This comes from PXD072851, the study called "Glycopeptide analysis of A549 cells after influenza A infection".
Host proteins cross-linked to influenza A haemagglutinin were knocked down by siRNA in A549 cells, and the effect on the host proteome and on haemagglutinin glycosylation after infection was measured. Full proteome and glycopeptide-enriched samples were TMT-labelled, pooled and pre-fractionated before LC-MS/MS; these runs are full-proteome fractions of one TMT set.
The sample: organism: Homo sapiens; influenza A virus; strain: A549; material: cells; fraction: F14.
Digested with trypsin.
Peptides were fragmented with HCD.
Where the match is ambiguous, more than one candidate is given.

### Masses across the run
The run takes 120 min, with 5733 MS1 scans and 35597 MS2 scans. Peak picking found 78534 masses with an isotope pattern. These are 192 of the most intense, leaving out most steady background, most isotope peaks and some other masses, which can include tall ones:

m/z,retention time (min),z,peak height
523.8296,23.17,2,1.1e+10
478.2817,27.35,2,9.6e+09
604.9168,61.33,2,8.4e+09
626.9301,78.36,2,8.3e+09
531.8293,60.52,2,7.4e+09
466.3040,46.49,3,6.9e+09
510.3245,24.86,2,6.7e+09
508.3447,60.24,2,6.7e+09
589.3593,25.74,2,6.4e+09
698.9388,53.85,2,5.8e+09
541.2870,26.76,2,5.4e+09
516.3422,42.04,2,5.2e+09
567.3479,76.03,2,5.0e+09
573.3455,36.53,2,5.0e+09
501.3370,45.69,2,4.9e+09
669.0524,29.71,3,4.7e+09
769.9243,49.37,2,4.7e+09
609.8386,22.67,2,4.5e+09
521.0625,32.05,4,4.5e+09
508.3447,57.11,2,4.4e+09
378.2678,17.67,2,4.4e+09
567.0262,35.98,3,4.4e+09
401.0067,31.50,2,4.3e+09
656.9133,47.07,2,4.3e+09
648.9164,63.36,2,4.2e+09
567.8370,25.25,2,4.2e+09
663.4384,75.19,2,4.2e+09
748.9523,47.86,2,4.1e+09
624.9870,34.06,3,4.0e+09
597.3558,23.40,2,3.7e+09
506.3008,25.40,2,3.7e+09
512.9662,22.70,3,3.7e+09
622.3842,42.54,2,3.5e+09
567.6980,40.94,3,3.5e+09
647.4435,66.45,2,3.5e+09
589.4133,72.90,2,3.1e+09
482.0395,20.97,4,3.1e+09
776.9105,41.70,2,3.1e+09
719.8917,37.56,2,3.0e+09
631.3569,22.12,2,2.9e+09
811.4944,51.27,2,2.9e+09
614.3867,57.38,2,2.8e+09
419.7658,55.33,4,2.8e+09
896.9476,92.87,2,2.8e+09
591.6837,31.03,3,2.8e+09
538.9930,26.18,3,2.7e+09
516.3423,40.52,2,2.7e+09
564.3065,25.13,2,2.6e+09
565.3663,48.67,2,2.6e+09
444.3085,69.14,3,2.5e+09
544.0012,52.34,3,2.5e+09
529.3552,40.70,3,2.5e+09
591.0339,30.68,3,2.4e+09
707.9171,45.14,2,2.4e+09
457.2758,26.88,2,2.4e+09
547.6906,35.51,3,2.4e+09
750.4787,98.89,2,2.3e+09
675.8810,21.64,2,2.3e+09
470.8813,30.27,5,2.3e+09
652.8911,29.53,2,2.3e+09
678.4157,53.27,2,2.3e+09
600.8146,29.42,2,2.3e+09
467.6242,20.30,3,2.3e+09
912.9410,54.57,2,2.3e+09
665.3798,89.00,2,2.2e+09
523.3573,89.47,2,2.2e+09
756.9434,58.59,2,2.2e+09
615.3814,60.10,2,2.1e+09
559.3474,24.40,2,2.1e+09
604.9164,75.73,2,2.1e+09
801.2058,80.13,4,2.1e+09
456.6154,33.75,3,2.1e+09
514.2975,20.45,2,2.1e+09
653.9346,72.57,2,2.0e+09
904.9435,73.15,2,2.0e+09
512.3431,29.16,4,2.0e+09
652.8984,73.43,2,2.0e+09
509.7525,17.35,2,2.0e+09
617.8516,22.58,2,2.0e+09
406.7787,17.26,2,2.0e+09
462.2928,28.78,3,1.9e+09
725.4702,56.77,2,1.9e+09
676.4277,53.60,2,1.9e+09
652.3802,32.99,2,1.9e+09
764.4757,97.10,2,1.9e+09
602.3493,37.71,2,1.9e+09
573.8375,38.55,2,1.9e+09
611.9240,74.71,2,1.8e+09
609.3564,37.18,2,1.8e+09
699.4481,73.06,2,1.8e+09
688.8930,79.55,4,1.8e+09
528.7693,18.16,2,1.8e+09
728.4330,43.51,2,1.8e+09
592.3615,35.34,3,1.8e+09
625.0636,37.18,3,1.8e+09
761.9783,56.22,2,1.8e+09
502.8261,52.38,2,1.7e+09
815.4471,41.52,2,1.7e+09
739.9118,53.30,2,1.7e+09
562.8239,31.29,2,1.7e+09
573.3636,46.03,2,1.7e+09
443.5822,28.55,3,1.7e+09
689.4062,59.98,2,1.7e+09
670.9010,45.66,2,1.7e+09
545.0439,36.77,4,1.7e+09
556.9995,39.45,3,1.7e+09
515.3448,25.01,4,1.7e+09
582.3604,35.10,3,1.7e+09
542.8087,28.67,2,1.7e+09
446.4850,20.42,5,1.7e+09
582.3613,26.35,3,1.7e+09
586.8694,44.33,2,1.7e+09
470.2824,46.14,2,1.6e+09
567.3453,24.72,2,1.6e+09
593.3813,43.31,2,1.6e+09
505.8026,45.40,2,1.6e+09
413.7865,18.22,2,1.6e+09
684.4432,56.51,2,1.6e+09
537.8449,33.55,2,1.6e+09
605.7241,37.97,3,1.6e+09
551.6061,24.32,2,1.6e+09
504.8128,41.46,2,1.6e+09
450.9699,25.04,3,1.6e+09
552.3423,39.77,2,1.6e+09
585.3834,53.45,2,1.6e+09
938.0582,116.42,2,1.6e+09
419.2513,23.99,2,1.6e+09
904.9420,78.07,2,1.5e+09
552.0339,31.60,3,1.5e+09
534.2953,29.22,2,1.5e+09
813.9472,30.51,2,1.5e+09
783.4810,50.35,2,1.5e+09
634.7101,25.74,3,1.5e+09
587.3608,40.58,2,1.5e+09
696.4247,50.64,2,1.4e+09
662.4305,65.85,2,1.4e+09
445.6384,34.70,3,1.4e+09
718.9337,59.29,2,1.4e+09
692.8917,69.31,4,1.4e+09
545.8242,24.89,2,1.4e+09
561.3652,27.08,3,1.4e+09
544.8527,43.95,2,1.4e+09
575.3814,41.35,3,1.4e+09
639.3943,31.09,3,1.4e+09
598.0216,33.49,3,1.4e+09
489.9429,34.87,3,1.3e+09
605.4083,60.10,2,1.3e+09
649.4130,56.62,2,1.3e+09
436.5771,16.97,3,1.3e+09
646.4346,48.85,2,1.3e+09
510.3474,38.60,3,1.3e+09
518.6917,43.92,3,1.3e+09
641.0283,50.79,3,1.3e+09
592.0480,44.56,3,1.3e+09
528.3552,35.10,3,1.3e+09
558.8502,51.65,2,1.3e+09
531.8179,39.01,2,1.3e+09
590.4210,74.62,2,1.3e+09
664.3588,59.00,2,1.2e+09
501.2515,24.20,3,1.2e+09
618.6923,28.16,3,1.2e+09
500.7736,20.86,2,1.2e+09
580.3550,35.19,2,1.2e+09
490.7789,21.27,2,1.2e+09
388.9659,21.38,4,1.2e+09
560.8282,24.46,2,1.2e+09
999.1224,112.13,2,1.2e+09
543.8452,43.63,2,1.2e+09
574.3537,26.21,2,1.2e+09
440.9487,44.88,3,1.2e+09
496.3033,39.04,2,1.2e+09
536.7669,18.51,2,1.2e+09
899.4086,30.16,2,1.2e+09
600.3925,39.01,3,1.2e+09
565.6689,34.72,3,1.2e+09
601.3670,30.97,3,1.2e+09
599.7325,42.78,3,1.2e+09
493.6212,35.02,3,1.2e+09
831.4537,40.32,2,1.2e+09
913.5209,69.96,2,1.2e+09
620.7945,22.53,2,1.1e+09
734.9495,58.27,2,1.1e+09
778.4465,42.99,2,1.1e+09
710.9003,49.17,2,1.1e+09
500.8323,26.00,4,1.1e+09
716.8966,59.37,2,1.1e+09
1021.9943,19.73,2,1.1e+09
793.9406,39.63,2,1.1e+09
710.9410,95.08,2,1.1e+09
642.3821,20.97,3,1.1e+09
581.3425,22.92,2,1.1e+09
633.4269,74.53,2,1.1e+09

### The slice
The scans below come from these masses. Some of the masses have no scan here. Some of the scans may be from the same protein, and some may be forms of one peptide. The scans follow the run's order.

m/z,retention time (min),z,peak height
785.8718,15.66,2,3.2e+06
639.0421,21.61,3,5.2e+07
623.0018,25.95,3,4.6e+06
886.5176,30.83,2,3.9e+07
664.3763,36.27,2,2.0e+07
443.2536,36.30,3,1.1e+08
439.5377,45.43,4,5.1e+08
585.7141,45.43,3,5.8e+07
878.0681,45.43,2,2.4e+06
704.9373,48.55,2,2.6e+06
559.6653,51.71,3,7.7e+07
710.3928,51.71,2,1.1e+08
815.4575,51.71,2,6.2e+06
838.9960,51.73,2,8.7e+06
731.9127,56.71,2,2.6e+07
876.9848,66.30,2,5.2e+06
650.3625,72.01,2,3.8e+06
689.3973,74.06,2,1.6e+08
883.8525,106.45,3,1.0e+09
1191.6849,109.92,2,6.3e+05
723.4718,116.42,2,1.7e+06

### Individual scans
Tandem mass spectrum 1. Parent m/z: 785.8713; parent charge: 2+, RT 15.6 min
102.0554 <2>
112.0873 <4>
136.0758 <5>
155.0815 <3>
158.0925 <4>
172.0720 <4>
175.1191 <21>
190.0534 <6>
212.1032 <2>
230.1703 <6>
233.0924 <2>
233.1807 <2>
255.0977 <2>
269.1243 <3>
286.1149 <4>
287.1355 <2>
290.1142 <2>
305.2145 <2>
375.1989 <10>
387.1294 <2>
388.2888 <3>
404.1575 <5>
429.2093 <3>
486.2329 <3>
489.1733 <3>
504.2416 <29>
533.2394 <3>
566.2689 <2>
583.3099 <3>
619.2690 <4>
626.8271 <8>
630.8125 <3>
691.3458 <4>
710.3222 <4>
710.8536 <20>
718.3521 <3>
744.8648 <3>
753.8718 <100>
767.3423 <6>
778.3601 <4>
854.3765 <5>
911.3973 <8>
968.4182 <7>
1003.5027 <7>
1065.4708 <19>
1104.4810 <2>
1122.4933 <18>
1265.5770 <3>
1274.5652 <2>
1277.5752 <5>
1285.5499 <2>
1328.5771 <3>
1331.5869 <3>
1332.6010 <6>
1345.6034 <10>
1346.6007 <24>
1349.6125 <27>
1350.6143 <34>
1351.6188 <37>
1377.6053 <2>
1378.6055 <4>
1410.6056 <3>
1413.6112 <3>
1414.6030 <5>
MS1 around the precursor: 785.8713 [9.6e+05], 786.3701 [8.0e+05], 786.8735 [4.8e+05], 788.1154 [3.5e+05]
Peaks accounted for: 102.06 imm E | 112.09 imm R-NH3 | 158.09 y1-NH3 | 175.12 y1 | 190.05 b1 | 255.10 b2-CH4SO | 287.14 y2-NH3 | 305.21 cleaved tag | 375.20 y3 | 486.23 y4-H2O | 504.24 y4 | 583.31 y7(2+) | 619.27 y5 | 626.83 y8(2+) | 691.35 y9(2+) | 753.87 p-CH4SO(2+) | 1003.50 b6-CH4SO | 1378.61 b9-H2O
Peptide: [+42.0106]-M[+15.9949]ESNK[+304.2071]DEAER
Est. probability: 90%
From: DnaJ homolog subfamily B member 12 (DNAJB12, Q9NXW2)

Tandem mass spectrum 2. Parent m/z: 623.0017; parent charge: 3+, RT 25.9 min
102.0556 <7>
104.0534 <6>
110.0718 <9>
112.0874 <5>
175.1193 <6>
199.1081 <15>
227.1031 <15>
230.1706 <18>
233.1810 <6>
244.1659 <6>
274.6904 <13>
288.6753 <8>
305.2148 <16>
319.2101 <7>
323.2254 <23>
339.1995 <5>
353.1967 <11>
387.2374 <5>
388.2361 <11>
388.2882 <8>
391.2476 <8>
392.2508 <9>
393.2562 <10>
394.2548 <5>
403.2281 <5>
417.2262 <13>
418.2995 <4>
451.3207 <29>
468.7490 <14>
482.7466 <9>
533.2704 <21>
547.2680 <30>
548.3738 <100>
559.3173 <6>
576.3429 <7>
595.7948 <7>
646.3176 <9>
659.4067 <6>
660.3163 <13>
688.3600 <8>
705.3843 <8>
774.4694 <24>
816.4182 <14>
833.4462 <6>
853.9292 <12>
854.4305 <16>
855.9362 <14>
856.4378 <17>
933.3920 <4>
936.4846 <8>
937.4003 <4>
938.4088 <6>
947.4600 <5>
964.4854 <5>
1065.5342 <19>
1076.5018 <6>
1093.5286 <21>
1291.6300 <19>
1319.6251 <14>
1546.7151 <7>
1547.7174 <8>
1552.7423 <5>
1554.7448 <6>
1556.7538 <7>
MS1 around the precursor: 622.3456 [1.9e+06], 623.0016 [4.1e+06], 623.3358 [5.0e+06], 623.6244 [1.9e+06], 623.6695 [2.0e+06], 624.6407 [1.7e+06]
Peaks accounted for: 102.06 imm E | 104.05 imm M | 112.09 imm R-NH3 | 199.11 EP-CO internal | 227.10 EP internal | 274.69 y2(2+) | 288.68 b2(2+) | 305.21 cleaved tag | 353.20 b3(2+) | 417.23 b4(2+) | 451.32 y1 | 482.75 b5(2+) | 547.27 b6(2+) | 548.37 y2 | 559.32 b2-NH3 | 576.34 b2 | 595.79 b7(2+) | 659.41 y3-H2O | 660.32 b8(2+) | 688.36 b3-NH3 | 705.38 b3 | 774.47 y4 | 816.42 b4-NH3 | 833.45 b4 | 936.48 a5 | 947.46 b5-NH3 | 964.49 b5 | 1065.53 a6 | 1076.50 b6-NH3 | 1093.53 b6 | 1291.63 a8 | 1319.63 b8
Peptide: [+304.2071]-RDEQMEPEPK[+304.2071]
Est. probability: 99%
From: Pentatricopeptide repeat-containing protein 1, mitochondrial (PTCD1, O75127)

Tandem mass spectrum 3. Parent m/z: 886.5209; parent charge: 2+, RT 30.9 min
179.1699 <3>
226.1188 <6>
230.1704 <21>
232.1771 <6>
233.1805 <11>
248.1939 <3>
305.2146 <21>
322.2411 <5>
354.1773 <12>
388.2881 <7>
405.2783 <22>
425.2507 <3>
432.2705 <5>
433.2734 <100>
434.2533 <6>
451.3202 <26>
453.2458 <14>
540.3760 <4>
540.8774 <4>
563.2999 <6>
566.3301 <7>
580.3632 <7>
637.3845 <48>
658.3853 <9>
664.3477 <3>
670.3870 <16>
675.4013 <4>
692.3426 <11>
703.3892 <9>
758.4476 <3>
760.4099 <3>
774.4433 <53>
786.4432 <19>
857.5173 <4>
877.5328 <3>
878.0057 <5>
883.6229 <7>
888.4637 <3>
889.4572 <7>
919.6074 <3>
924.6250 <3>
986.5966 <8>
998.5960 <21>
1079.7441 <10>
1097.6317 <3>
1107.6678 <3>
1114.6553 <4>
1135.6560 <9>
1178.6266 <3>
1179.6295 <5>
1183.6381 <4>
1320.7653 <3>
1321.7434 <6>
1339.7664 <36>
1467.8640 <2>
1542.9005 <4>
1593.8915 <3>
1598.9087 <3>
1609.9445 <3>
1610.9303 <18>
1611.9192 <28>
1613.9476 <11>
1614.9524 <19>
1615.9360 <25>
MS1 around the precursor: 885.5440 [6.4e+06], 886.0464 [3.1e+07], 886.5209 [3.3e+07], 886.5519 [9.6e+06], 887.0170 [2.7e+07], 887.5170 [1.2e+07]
Peaks accounted for: 226.12 PQ internal | 305.21 cleaved tag | 354.18 PQQ internal | 405.28 a1 | 433.27 b1 | 451.32 y1 | 453.25 PQQV internal | 566.33 PQQVI internal | 580.36 y2 | 637.38 y3 | 658.39 b3 | 670.39 y9(2+) | 703.39 PQQVIH internal | 758.45 a4 | 774.44 y4 | 786.44 b4 | 878.01 p-NH3(2+) | 986.60 y6 | 998.60 b6 | 1097.63 y7-NH3 | 1107.67 a7 | 1114.66 y7 | 1135.66 b7 | 1339.77 y9
Peptide: [+304.2071]-QPQQVIHGEK[+304.2071]
Est. probability: 99%
From: Integrin alpha-3 (ITGA3, P26006)
Likely co-fragmented peptide: [+304.2071]-EEEPVK[+304.2071]K[+304.2071]/2 at m/z 886.04, with 563.30 b2 | 692.34 b3 | 883.62 y2 | 888.46 b5 | 1079.74 y4 | 1320.77 b6

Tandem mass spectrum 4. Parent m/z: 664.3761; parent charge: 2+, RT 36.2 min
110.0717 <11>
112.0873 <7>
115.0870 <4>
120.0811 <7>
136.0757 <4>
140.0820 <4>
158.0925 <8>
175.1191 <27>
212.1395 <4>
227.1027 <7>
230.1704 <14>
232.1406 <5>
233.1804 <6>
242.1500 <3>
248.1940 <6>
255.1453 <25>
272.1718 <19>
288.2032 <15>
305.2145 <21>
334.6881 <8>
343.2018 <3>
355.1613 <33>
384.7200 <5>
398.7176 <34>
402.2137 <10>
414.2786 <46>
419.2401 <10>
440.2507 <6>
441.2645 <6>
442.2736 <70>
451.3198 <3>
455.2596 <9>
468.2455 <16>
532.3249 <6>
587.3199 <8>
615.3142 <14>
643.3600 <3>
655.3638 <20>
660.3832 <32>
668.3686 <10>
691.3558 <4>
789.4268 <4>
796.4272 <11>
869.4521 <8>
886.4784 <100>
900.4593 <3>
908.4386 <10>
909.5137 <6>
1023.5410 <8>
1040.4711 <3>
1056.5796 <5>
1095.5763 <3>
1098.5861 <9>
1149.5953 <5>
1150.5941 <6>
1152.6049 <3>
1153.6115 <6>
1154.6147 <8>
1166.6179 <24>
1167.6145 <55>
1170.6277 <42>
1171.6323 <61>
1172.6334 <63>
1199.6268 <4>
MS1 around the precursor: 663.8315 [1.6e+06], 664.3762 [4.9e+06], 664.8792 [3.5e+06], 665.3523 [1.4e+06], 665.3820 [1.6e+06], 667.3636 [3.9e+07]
Peaks accounted for: 110.07 imm H | 112.09 imm R-NH3 | 120.08 imm F | 158.09 y1-NH3 | 175.12 y1 | 227.10 PE internal | 242.15 QI internal | 255.15 y2-NH3 | 272.17 y2 | 305.21 cleaved tag | 355.16 PEQ internal | 398.72 b4(2+) | 402.21 y3-NH3 | 414.28 a1 | 419.24 y3 | 442.27 b1 | 455.26 b5(2+) | 468.25 PEQI internal | 532.32 y4 | 615.31 PEQIF internal | 643.36 y5-NH3 | 660.38 y5 | 668.37 b3 | 789.43 y6 | 796.43 b4 | 869.45 y7-NH3 | 886.48 y7 | 909.51 b5 | 1056.58 b6
Peptide: [+304.2071]-HPEQIFPR
Est. probability: 99%
From: Small ribosomal subunit protein uS9m (MRPS9, P82933)

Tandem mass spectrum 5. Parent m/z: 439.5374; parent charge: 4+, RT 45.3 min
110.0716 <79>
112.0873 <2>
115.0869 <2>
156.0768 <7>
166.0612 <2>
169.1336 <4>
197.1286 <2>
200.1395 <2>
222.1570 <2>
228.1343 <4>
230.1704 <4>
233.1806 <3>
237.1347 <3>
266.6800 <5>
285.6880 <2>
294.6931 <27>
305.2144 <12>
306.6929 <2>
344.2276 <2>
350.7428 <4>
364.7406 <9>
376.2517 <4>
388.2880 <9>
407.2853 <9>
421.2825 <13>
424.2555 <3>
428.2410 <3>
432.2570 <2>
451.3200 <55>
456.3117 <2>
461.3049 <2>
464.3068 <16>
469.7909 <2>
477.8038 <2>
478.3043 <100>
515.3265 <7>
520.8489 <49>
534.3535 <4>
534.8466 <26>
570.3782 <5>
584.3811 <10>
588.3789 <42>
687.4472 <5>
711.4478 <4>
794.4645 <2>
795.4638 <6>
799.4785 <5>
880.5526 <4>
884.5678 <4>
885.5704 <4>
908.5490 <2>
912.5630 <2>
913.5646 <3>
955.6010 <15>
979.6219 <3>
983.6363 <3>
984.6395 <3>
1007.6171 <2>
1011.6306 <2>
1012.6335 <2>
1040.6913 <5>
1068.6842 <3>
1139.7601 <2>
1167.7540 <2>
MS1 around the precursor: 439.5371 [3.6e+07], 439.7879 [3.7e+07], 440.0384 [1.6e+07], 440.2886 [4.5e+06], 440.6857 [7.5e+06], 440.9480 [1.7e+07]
Peaks accounted for: 110.07 imm H | 112.09 imm R-NH3 | 169.13 PV-CO internal | 197.13 PV internal | 200.14 IN-CO internal | 228.13 IN internal | 237.13 VH internal | 266.68 b2(2+) | 294.69 y2(2+) | 305.21 cleaved tag | 306.69 b3-NH3(2+) | 344.23 y3(2+) | 364.74 b4(2+) | 376.25 b1 | 421.28 b5(2+) | 424.26 PVIN internal | 451.32 y1 | 469.79 b6-NH3(2+) | 478.30 b6(2+) | 515.33 b2-NH3 | 534.85 b7(2+) | 584.38 b8(2+) | 588.38 y2 | 687.45 y3 | 711.45 b4-NH3 | 955.60 b6 | 1040.69 a7 | 1068.68 b7 | 1139.76 a8 | 1167.75 b8
Peptide: [+304.2071]-ARPVINIVHK[+304.2071]
Est. probability: 99%
From: Integrin alpha-3 (ITGA3, P26006)

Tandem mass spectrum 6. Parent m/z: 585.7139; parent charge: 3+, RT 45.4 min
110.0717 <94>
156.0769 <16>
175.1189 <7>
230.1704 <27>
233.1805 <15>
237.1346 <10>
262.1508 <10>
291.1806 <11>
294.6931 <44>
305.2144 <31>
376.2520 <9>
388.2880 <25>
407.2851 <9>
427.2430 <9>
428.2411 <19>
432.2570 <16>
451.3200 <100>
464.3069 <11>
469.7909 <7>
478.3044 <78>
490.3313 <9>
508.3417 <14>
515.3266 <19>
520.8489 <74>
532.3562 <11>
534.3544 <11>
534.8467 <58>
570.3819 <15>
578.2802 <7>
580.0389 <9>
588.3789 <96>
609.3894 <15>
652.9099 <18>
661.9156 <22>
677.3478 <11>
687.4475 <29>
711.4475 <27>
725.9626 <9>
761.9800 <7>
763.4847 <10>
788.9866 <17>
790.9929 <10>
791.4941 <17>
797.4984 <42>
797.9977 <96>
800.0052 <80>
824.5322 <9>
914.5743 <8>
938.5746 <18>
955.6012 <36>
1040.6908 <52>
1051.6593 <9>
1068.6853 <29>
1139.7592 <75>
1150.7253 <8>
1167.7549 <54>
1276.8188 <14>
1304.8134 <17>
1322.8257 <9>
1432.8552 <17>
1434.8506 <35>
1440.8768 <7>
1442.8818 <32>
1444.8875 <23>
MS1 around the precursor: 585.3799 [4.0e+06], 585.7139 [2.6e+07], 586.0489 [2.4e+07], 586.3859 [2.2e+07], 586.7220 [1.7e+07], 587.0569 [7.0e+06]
Same neutral mass as scan 5, in a different charge state and at about the same time. The peaks in common include scan 5's b6(2+), b7, b7(2+), b8, y1, y2, y2(2+) and y3.
Peaks accounted for: 110.07 imm H | 237.13 VH internal | 294.69 y2(2+) | 305.21 cleaved tag | 376.25 b1 | 451.32 y1 | 469.79 b6-NH3(2+) | 478.30 b6(2+) | 515.33 b2-NH3 | 532.36 b2 | 534.85 b7(2+) | 580.04 p-NH3(3+) | 588.38 y2 | 652.91 b9(2+) | 687.45 y3 | 711.45 b4-NH3 | 824.53 b5-NH3 | 914.57 y5 | 938.57 b6-NH3 | 955.60 b6 | 1040.69 a7 | 1051.66 b7-NH3 | 1068.69 b7 | 1139.76 a8 | 1150.73 b8-NH3 | 1167.75 b8 | 1276.82 a9 | 1304.81 b9
Peptide: [+304.2071]-ARPVINIVHK[+304.2071]
Est. probability: 99%
From: Integrin alpha-3 (ITGA3, P26006)

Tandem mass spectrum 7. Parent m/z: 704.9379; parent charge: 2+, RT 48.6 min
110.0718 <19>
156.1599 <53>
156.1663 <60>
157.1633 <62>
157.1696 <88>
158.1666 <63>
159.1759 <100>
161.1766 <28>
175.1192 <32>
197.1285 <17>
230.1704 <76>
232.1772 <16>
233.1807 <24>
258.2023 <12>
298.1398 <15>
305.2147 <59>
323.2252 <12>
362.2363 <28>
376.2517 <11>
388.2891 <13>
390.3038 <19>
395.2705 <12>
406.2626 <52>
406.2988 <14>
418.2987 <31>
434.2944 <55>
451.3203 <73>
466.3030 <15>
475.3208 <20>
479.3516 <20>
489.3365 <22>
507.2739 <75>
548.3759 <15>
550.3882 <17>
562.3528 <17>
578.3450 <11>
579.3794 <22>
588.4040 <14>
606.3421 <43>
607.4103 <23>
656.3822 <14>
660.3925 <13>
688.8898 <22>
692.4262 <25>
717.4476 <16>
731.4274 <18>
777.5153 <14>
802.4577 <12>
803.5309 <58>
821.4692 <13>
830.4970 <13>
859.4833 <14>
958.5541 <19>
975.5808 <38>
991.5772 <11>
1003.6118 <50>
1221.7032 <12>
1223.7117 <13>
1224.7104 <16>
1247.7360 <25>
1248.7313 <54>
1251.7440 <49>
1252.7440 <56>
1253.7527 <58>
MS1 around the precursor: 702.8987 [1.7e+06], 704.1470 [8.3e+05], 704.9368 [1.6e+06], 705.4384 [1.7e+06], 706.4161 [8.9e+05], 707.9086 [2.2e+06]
Peaks accounted for: 305.21 cleaved tag | 434.29 y1-NH3 | 451.32 y1 | 507.27 b2 | 550.39 y2 | 578.35 a3 | 606.34 b3 | 803.53 y5 | 859.48 b6 | 958.55 b7
Peptide: [+304.2071]-SDVPGVVK[+304.2071]
Est. probability: 85%
From: Isoform 2 of 5'-AMP-activated protein kinase catalytic subunit alpha-1 (PRKAA1, Q13131-2)

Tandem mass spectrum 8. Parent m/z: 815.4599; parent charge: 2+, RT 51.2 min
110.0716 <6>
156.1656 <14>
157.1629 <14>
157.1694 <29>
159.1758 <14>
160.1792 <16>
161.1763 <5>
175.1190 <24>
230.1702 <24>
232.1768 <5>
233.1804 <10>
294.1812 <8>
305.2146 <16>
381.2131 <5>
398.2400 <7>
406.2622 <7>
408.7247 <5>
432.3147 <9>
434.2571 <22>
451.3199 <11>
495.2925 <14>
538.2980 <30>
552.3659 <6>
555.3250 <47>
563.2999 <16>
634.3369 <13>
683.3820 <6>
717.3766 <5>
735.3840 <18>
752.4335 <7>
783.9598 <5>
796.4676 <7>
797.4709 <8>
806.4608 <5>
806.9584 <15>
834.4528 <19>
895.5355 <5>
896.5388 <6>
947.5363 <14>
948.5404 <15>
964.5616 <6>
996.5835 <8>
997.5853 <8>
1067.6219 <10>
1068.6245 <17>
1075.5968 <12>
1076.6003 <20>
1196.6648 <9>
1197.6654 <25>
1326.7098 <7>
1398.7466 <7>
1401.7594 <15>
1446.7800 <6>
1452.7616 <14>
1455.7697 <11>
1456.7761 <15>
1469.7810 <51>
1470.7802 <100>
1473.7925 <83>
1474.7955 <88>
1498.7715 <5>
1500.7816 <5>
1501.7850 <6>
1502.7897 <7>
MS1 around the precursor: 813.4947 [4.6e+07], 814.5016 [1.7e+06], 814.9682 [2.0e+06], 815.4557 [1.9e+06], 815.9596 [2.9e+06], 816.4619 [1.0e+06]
Peaks accounted for: 175.12 y1 | 294.18 PPV internal | 305.21 cleaved tag | 381.21 PPVS internal | 406.26 a1 | 434.26 b1 | 538.30 y5-NH3 | 555.33 y5 | 563.30 b2 | 634.34 b3 | 683.38 y6 | 717.38 b4-H2O | 735.38 b4 | 796.47 y7 | 806.46 p-H2O(2+) | 834.45 b5 | 895.54 y8 | 896.54 y8 13C | 947.54 b6 | 948.54 b6 13C | 996.58 y9 | 997.59 y9 13C | 1067.62 y10 | 1075.60 b7 | 1196.66 y11
Peptide: [+304.2071]-EEATVLQPPVSR
Est. probability: 99%
From: Pentatricopeptide repeat-containing protein 1, mitochondrial (PTCD1, O75127)

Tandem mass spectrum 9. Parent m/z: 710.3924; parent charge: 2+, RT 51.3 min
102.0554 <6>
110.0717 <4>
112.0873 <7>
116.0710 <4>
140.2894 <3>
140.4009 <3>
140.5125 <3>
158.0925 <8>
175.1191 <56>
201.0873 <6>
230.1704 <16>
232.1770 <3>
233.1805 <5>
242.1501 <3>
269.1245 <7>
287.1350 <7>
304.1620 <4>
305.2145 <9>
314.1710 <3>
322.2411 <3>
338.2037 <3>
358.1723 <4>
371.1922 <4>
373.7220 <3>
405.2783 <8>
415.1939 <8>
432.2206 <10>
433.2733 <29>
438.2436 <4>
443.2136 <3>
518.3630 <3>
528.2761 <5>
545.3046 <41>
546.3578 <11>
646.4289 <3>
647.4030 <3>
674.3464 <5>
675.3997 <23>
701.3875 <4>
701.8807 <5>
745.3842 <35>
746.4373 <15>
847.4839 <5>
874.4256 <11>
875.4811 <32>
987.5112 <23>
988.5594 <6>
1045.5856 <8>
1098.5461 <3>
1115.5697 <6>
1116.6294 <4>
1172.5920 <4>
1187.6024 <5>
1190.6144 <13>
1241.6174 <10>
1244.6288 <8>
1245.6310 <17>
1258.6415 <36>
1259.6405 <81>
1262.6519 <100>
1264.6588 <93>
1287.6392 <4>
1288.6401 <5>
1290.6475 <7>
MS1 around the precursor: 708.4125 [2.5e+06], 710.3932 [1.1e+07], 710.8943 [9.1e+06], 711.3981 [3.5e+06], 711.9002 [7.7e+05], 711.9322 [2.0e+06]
Peaks accounted for: 102.06 imm E | 112.09 imm R-NH3 | 158.09 y1-NH3 | 175.12 y1 | 201.09 EA internal | 242.15 LGA internal | 287.14 y2-NH3 | 304.16 y2 | 305.21 cleaved tag | 314.17 LEA internal | 358.17 y3-NH3 | 371.19 AELG internal | 405.28 a1 | 415.19 y4-NH3 | 432.22 y4 | 433.27 b1 | 443.21 LEAE internal | 518.36 a2 | 528.28 y5-NH3 | 545.30 y5 | 546.36 b2 | 647.40 a3 | 674.35 y6 | 675.40 b3 | 701.39 p-H2O(2+) | 701.88 p-NH3(2+) | 745.38 y7 | 746.44 b4 | 847.48 a5 | 874.43 y8 | 875.48 b5 | 987.51 y9 | 988.56 b6 | 1045.59 b7 | 1116.63 b8
Peptide: [+304.2071]-QLEAELGAER
Est. probability: 99%
From: Sepiapterin reductase (SPR, P35270)

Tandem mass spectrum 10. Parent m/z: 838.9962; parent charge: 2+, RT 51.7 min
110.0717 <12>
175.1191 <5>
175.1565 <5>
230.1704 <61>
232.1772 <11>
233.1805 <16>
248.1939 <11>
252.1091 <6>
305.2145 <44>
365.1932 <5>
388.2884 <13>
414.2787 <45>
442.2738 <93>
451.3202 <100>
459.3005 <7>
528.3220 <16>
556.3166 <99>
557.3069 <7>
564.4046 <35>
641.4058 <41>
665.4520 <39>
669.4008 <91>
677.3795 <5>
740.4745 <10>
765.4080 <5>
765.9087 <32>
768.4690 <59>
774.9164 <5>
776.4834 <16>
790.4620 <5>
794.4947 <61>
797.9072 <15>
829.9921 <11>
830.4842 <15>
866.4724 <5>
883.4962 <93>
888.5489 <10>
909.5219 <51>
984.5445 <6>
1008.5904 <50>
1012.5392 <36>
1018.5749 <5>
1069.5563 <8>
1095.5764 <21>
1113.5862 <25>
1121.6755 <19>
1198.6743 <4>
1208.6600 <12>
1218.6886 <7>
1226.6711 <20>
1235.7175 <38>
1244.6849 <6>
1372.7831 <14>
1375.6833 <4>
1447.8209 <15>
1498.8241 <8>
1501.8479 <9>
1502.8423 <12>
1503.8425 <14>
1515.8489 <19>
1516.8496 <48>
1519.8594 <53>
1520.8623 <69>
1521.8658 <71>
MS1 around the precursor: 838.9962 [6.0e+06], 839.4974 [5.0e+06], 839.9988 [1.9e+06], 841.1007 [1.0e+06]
Peaks accounted for: 110.07 imm H | 305.21 cleaved tag | 414.28 a1 | 442.27 b1 | 451.32 y1 | 528.32 a2 | 556.32 b2 | 564.40 y2 | 641.41 a3 | 665.45 y3 | 669.40 b3 | 740.47 a4 | 768.47 b4 | 776.48 y4-H2O | 794.49 y4 | 829.99 p-H2O(2+) | 830.48 p-NH3(2+) | 866.47 b5-NH3 | 883.50 b5 | 909.52 y5 | 984.54 a6 | 1008.59 y6 | 1012.54 b6 | 1095.58 b7-H2O | 1113.59 b7 | 1121.68 y7 | 1198.67 a8 | 1208.66 b8-H2O | 1218.69 y8-NH3 | 1226.67 b8 | 1235.72 y8
Peptide: [+304.2071]-HNIVDETLK[+304.2071]
Est. probability: 99%
From: Motile sperm domain-containing protein 2 (MOSPD2, Q8NHP6)

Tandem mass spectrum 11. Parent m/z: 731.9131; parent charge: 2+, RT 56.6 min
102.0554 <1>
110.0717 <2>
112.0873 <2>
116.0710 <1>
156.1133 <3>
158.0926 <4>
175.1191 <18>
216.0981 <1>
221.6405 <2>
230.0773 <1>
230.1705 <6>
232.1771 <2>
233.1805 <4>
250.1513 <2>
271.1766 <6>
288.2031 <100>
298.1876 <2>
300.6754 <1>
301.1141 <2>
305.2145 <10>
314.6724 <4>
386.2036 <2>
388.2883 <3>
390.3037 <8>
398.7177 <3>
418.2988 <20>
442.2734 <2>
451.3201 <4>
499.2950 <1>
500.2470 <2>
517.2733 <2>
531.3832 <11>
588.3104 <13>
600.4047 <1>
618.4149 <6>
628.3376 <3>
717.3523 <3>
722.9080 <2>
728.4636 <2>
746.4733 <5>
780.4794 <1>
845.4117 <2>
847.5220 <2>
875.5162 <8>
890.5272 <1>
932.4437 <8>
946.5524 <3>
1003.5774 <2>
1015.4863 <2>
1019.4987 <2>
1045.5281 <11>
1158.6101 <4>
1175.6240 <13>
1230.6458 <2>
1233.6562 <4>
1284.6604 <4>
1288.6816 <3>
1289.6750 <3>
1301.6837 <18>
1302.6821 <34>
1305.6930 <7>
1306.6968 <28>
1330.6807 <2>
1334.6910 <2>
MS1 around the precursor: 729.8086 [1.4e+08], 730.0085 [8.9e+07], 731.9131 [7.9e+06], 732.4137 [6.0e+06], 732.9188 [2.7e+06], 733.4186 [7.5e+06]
Peaks accounted for: 102.06 imm E | 112.09 imm R-NH3 | 158.09 y1-NH3 | 175.12 y1 | 216.10 SQ internal | 230.08 GGD internal | 271.18 y2-NH3 | 288.20 y2 | 301.11 AGGD internal | 305.21 cleaved tag | 386.20 y3-NH3 | 390.30 a1 | 418.30 b1 | 500.25 y5-NH3 | 517.27 y5 | 531.38 b2 | 588.31 y6 | 600.40 b3-H2O | 618.41 b3 | 717.35 y7 | 722.91 p-H2O(2+) | 728.46 b4-H2O | 746.47 b4 | 845.41 y8 | 847.52 a5 | 875.52 b5 | 932.44 y9 | 946.55 b6 | 1003.58 b7 | 1045.53 y10 | 1175.62 b9
Peptide: [+304.2071]-LLSQEAGGDLR
Est. probability: 99%
From: Integrin alpha-3 (ITGA3, P26006)

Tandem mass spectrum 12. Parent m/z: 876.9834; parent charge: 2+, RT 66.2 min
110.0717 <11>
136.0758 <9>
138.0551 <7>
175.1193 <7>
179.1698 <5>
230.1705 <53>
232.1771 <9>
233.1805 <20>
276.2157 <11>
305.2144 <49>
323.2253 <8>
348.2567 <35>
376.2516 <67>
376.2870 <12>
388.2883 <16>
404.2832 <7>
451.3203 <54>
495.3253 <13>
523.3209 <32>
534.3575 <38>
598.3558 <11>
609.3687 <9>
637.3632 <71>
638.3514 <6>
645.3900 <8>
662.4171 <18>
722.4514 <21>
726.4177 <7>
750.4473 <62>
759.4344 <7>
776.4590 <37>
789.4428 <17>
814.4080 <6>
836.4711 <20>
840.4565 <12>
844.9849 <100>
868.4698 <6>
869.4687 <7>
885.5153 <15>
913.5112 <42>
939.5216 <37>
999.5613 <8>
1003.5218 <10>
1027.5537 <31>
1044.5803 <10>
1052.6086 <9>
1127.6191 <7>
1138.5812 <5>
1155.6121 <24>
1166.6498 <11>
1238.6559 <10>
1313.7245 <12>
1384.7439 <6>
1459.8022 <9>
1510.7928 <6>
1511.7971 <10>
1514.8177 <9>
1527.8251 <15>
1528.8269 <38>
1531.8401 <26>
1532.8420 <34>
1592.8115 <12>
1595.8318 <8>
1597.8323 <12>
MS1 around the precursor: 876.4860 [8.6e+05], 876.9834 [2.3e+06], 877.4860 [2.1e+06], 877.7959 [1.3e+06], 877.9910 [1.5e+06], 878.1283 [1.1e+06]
Peaks accounted for: 136.08 imm Y | 305.21 cleaved tag | 348.26 a1 | 376.25 b1 | 451.32 y1 | 495.33 a2 | 523.32 b2 | 534.36 y2-CH4SO | 598.36 y2 | 609.37 a3 | 637.36 b3 | 662.42 y3-CH4SO | 722.45 a4 | 726.42 y3 | 750.45 b4 | 776.46 y4-CH4SO | 840.46 y4 | 844.98 p-CH4SO(2+) | 868.47 p-NH3(2+) | 885.52 a5 | 913.51 b5 | 939.52 y5-CH4SO | 999.56 a6 | 1003.52 y5 | 1027.55 b6 | 1052.61 y6-CH4SO | 1127.62 a7 | 1138.58 b7-NH3 | 1155.61 b7 | 1166.65 y7-CH4SO | 1238.66 b8-CH4SO | 1313.72 y8-CH4SO
Peptide: [+304.2071]-AFNLYNQM[+15.9949]K[+304.2071]
Est. probability: 99%
From: Pentatricopeptide repeat-containing protein 1, mitochondrial (PTCD1, O75127)

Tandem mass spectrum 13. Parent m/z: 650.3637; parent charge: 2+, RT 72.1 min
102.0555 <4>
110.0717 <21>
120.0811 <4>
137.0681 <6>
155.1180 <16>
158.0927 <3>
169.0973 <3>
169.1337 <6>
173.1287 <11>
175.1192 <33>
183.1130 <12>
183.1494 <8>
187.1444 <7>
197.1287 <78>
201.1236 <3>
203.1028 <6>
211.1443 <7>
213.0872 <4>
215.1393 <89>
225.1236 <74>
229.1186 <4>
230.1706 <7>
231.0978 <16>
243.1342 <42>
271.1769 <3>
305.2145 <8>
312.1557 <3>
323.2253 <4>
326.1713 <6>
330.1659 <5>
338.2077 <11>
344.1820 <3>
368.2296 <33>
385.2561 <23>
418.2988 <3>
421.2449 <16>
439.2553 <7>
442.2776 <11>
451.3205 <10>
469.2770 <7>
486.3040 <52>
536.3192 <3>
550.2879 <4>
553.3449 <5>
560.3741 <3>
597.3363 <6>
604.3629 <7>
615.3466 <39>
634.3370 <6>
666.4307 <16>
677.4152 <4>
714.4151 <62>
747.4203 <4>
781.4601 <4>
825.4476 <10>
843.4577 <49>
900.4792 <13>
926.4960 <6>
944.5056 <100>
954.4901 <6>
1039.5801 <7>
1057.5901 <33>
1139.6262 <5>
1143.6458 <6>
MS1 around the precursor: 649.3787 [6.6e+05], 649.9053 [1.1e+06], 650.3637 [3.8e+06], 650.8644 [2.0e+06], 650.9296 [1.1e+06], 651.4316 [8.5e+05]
Peaks accounted for: 102.06 a1 | 158.09 y1-NH3 | 175.12 y1 | 183.15 PI-CO internal | 201.12 EV-CO internal | 203.10 TE-CO internal | 211.14 PI internal | 213.09 TE-H2O internal | 215.14 a2 | 225.12 b2-H2O | 229.12 EV internal | 231.10 TE internal | 243.13 b2 | 271.18 y2-NH3 | 312.16 TEV-H2O internal | 326.17 LTE-H2O internal | 330.17 TEV internal | 338.21 b3-H2O | 344.18 LTE internal | 368.23 y3-NH3 | 385.26 y3 | 439.26 b4-H2O | 469.28 y4-NH3 | 486.30 y4 | 597.34 y5-H2O | 615.35 y5 | 714.42 y6 | 825.45 y7-H2O | 843.46 y7 | 926.50 y8-H2O | 944.51 y8 | 1039.58 y9-H2O | 1057.59 y9
Peptide: [+42.0106]-SLLTEVETPIR
Est. probability: 99%
From: Matrix protein 2 (M2, A0A345NBN2, Influenza A virus)
Likely co-fragmented peptide: [+304.2071]-VDDLPPALR/2 at m/z 650.39, with 553.34 y5 | 634.34 b3 | 666.43 y6 | 747.42 b4 | 781.46 y7

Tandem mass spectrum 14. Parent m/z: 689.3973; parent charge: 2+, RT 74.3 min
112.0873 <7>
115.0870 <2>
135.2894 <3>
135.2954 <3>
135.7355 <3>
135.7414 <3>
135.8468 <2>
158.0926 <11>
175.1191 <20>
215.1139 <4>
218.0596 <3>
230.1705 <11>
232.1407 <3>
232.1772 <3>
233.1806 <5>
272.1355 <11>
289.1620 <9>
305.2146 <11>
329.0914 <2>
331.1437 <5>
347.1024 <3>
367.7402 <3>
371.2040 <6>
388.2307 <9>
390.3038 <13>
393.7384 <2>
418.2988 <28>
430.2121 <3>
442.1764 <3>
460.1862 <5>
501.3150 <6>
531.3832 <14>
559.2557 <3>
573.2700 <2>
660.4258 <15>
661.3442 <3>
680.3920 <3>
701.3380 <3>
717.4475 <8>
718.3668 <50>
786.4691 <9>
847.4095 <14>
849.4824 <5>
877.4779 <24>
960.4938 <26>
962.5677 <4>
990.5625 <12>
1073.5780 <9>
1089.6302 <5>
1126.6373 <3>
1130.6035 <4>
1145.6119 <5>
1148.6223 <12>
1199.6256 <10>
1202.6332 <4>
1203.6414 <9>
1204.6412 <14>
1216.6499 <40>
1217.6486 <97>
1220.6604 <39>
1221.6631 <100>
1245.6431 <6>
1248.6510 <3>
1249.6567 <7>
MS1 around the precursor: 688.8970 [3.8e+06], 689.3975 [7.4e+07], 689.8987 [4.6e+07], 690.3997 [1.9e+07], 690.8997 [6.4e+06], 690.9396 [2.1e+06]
Peaks accounted for: 112.09 imm R-NH3 | 158.09 y1-NH3 | 175.12 y1 | 215.11 y2-NH3 | 232.14 y2 | 272.14 y3-NH3 | 289.16 y3 | 305.21 cleaved tag | 329.09 EGC[+57.0215]-H2O internal | 331.14 GC[+57.0215]L internal | 347.10 EGC[+57.0215] internal | 371.20 y4-NH3 | 388.23 y4 | 390.30 a1 | 418.30 b1 | 430.21 GC[+57.0215]LV internal | 460.19 LEGC[+57.0215] internal | 501.32 y5 | 531.38 b2 | 660.43 b3 | 661.34 y6 | 680.39 p-H2O(2+) | 701.34 y7-NH3 | 717.45 b4 | 718.37 y7 | 847.41 y8 | 849.48 a5 | 877.48 b5 | 960.49 y9 | 962.57 a6 | 990.56 b6 | 1089.63 b7
Peptide: [+304.2071]-LLEGC[+57.0215]LVGGR
Est. probability: 99%
From: NADH dehydrogenase [ubiquinone] flavoprotein 1, mitochondrial (NDUFV1, P49821)

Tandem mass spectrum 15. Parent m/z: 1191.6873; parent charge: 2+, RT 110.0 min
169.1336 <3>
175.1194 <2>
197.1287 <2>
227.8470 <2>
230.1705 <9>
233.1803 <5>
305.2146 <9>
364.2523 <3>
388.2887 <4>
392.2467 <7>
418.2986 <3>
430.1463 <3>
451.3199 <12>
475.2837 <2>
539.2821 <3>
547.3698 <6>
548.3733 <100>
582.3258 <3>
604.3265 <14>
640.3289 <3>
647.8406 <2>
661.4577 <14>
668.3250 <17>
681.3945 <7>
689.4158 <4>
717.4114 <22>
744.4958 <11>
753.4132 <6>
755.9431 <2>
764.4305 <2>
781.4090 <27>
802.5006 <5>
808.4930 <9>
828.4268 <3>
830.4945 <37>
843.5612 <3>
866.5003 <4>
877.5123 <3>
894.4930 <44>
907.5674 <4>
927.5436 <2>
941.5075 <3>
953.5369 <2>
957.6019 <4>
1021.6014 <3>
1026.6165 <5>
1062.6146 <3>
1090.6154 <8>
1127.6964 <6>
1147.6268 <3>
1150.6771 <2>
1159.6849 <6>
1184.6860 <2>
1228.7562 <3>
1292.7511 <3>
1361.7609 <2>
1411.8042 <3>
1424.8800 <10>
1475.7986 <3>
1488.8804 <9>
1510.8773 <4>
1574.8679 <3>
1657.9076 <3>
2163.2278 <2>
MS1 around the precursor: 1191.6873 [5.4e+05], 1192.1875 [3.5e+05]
Peaks accounted for: 169.13 PV-CO internal | 197.13 PV internal | 305.21 cleaved tag | 364.25 a1 | 392.25 b1 | 451.32 y1 | 475.28 b2-CH4SO | 539.28 b2 | 548.37 y2 | 582.33 PVGTLN internal | 604.33 b3-CH4SO | 640.33 a3 | 661.46 y3 | 668.33 b3 | 717.41 b4-CH4SO | 744.50 y4-CH4SO | 753.41 a4 | 781.41 b4 | 808.49 y4 | 830.49 b5-CH4SO | 843.56 y5-CH4SO | 866.50 a5 | 894.49 b5 | 907.57 y5 | 927.54 b6-CH4SO | 957.60 y6-CH4SO | 1021.60 y6 | 1026.62 b7-CH4SO | 1062.61 a7 | 1090.62 b7 | 1147.63 b8 | 1159.68 p-CH4SO(2+) | 1184.69 b9-CH4SO | 1228.76 y9-CH4SO | 1292.75 y9 | 1361.76 b10 | 1411.80 b11-CH4SO | 1424.88 y11-CH4SO | 1475.80 b11 | 1488.88 y11 | 1510.88 b12-CH4SO | 1574.87 b12 | 1657.91 b13-CH4SO
Peptide: [+304.2071]-SM[+15.9949]EILPVGTLNVM[+15.9949]LPK[+304.2071]
Est. probability: 99%
From: Oxysterol-binding protein-related protein 6 (OSBPL6, Q9BZF3)

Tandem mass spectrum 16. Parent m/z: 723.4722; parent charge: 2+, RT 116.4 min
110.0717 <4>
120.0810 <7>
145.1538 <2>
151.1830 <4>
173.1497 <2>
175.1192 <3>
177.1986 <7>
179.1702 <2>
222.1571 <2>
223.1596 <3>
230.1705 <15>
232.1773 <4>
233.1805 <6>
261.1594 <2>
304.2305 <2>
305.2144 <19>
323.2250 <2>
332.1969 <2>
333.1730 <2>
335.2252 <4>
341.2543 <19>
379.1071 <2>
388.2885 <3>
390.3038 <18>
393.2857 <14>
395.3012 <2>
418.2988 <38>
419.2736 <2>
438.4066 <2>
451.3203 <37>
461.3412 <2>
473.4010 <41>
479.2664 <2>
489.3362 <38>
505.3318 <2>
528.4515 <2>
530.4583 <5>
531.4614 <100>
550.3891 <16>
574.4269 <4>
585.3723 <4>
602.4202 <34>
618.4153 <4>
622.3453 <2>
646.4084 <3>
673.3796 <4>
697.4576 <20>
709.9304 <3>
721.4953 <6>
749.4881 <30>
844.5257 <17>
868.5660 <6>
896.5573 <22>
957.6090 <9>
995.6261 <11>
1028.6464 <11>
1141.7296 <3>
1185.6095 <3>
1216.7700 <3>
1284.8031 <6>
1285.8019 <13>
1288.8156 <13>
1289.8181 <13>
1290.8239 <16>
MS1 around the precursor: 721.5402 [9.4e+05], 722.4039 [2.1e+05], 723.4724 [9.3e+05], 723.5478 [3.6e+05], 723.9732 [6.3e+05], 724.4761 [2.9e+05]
Peaks accounted for: 120.08 imm F | 261.16 LF internal | 305.21 cleaved tag | 332.20 ALF internal | 390.30 a1 | 418.30 b1 | 451.32 y1 | 461.34 a2 | 479.27 ALFF internal | 489.34 b2 | 550.39 y2 | 574.43 a3 | 602.42 b3 | 697.46 y3 | 721.50 a4 | 749.49 b4 | 844.53 y4 | 868.57 a5 | 896.56 b5 | 957.61 y5 | 995.63 b6 | 1028.65 y6
Peptide: [+304.2071]-LALFFVK[+304.2071]
Est. probability: 99%
From: Uncharacterized protein ZSWIM9 (ZSWIM9, Q86XI8)

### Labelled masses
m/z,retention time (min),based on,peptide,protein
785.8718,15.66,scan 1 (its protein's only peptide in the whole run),[+42.0106]-M[+15.9949]ESNK[+304.2071]DEAER,DNAJB12 (rests on one peptide)
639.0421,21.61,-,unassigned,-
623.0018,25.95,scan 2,[+304.2071]-RDEQMEPEPK[+304.2071],PTCD1
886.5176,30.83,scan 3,[+304.2071]-QPQQVIHGEK[+304.2071],ITGA3
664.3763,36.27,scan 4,[+304.2071]-HPEQIFPR,MRPS9
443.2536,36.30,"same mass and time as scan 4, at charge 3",[+304.2071]-HPEQIFPR,MRPS9
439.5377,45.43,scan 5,[+304.2071]-ARPVINIVHK[+304.2071],ITGA3
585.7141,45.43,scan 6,[+304.2071]-ARPVINIVHK[+304.2071],ITGA3
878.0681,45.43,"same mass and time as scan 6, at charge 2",[+304.2071]-ARPVINIVHK[+304.2071],ITGA3
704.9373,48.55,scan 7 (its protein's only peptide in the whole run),[+304.2071]-SDVPGVVK[+304.2071],PRKAA1 (rests on one peptide)
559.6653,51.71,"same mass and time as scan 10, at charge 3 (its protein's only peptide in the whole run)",[+304.2071]-HNIVDETLK[+304.2071],MOSPD2 (rests on one peptide)
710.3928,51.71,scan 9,[+304.2071]-QLEAELGAER,SPR
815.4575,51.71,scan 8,[+304.2071]-EEATVLQPPVSR,PTCD1
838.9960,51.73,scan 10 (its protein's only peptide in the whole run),[+304.2071]-HNIVDETLK[+304.2071],MOSPD2 (rests on one peptide)
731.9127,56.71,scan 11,[+304.2071]-LLSQEAGGDLR,ITGA3
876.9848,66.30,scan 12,[+304.2071]-AFNLYNQM[+15.9949]K[+304.2071],PTCD1
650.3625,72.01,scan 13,[+42.0106]-SLLTEVETPIR,Matrix protein 2 (A0A345NBN2)
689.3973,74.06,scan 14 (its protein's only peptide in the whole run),[+304.2071]-LLEGC[+57.0215]LVGGR,NDUFV1 (rests on one peptide)
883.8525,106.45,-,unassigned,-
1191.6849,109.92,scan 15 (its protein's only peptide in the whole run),[+304.2071]-SM[+15.9949]EILPVGTLNVM[+15.9949]LPK[+304.2071],OSBPL6 (rests on one peptide)
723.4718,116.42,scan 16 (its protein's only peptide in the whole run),[+304.2071]-LALFFVK[+304.2071],ZSWIM9 (rests on one peptide)

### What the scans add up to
- Scans 2, 8 and 12: 3 peptides of Pentatricopeptide repeat-containing protein 1, mitochondrial (PTCD1, O75127). These scans cover residues 118-127, 192-200 and 349-360 of its 700 residues.
- Scans 3, 5, 6 and 11: 3 peptides of Integrin alpha-3 (ITGA3, P26006). These scans cover residues 283-293, 412-421 and 462-471 of its 1051 residues.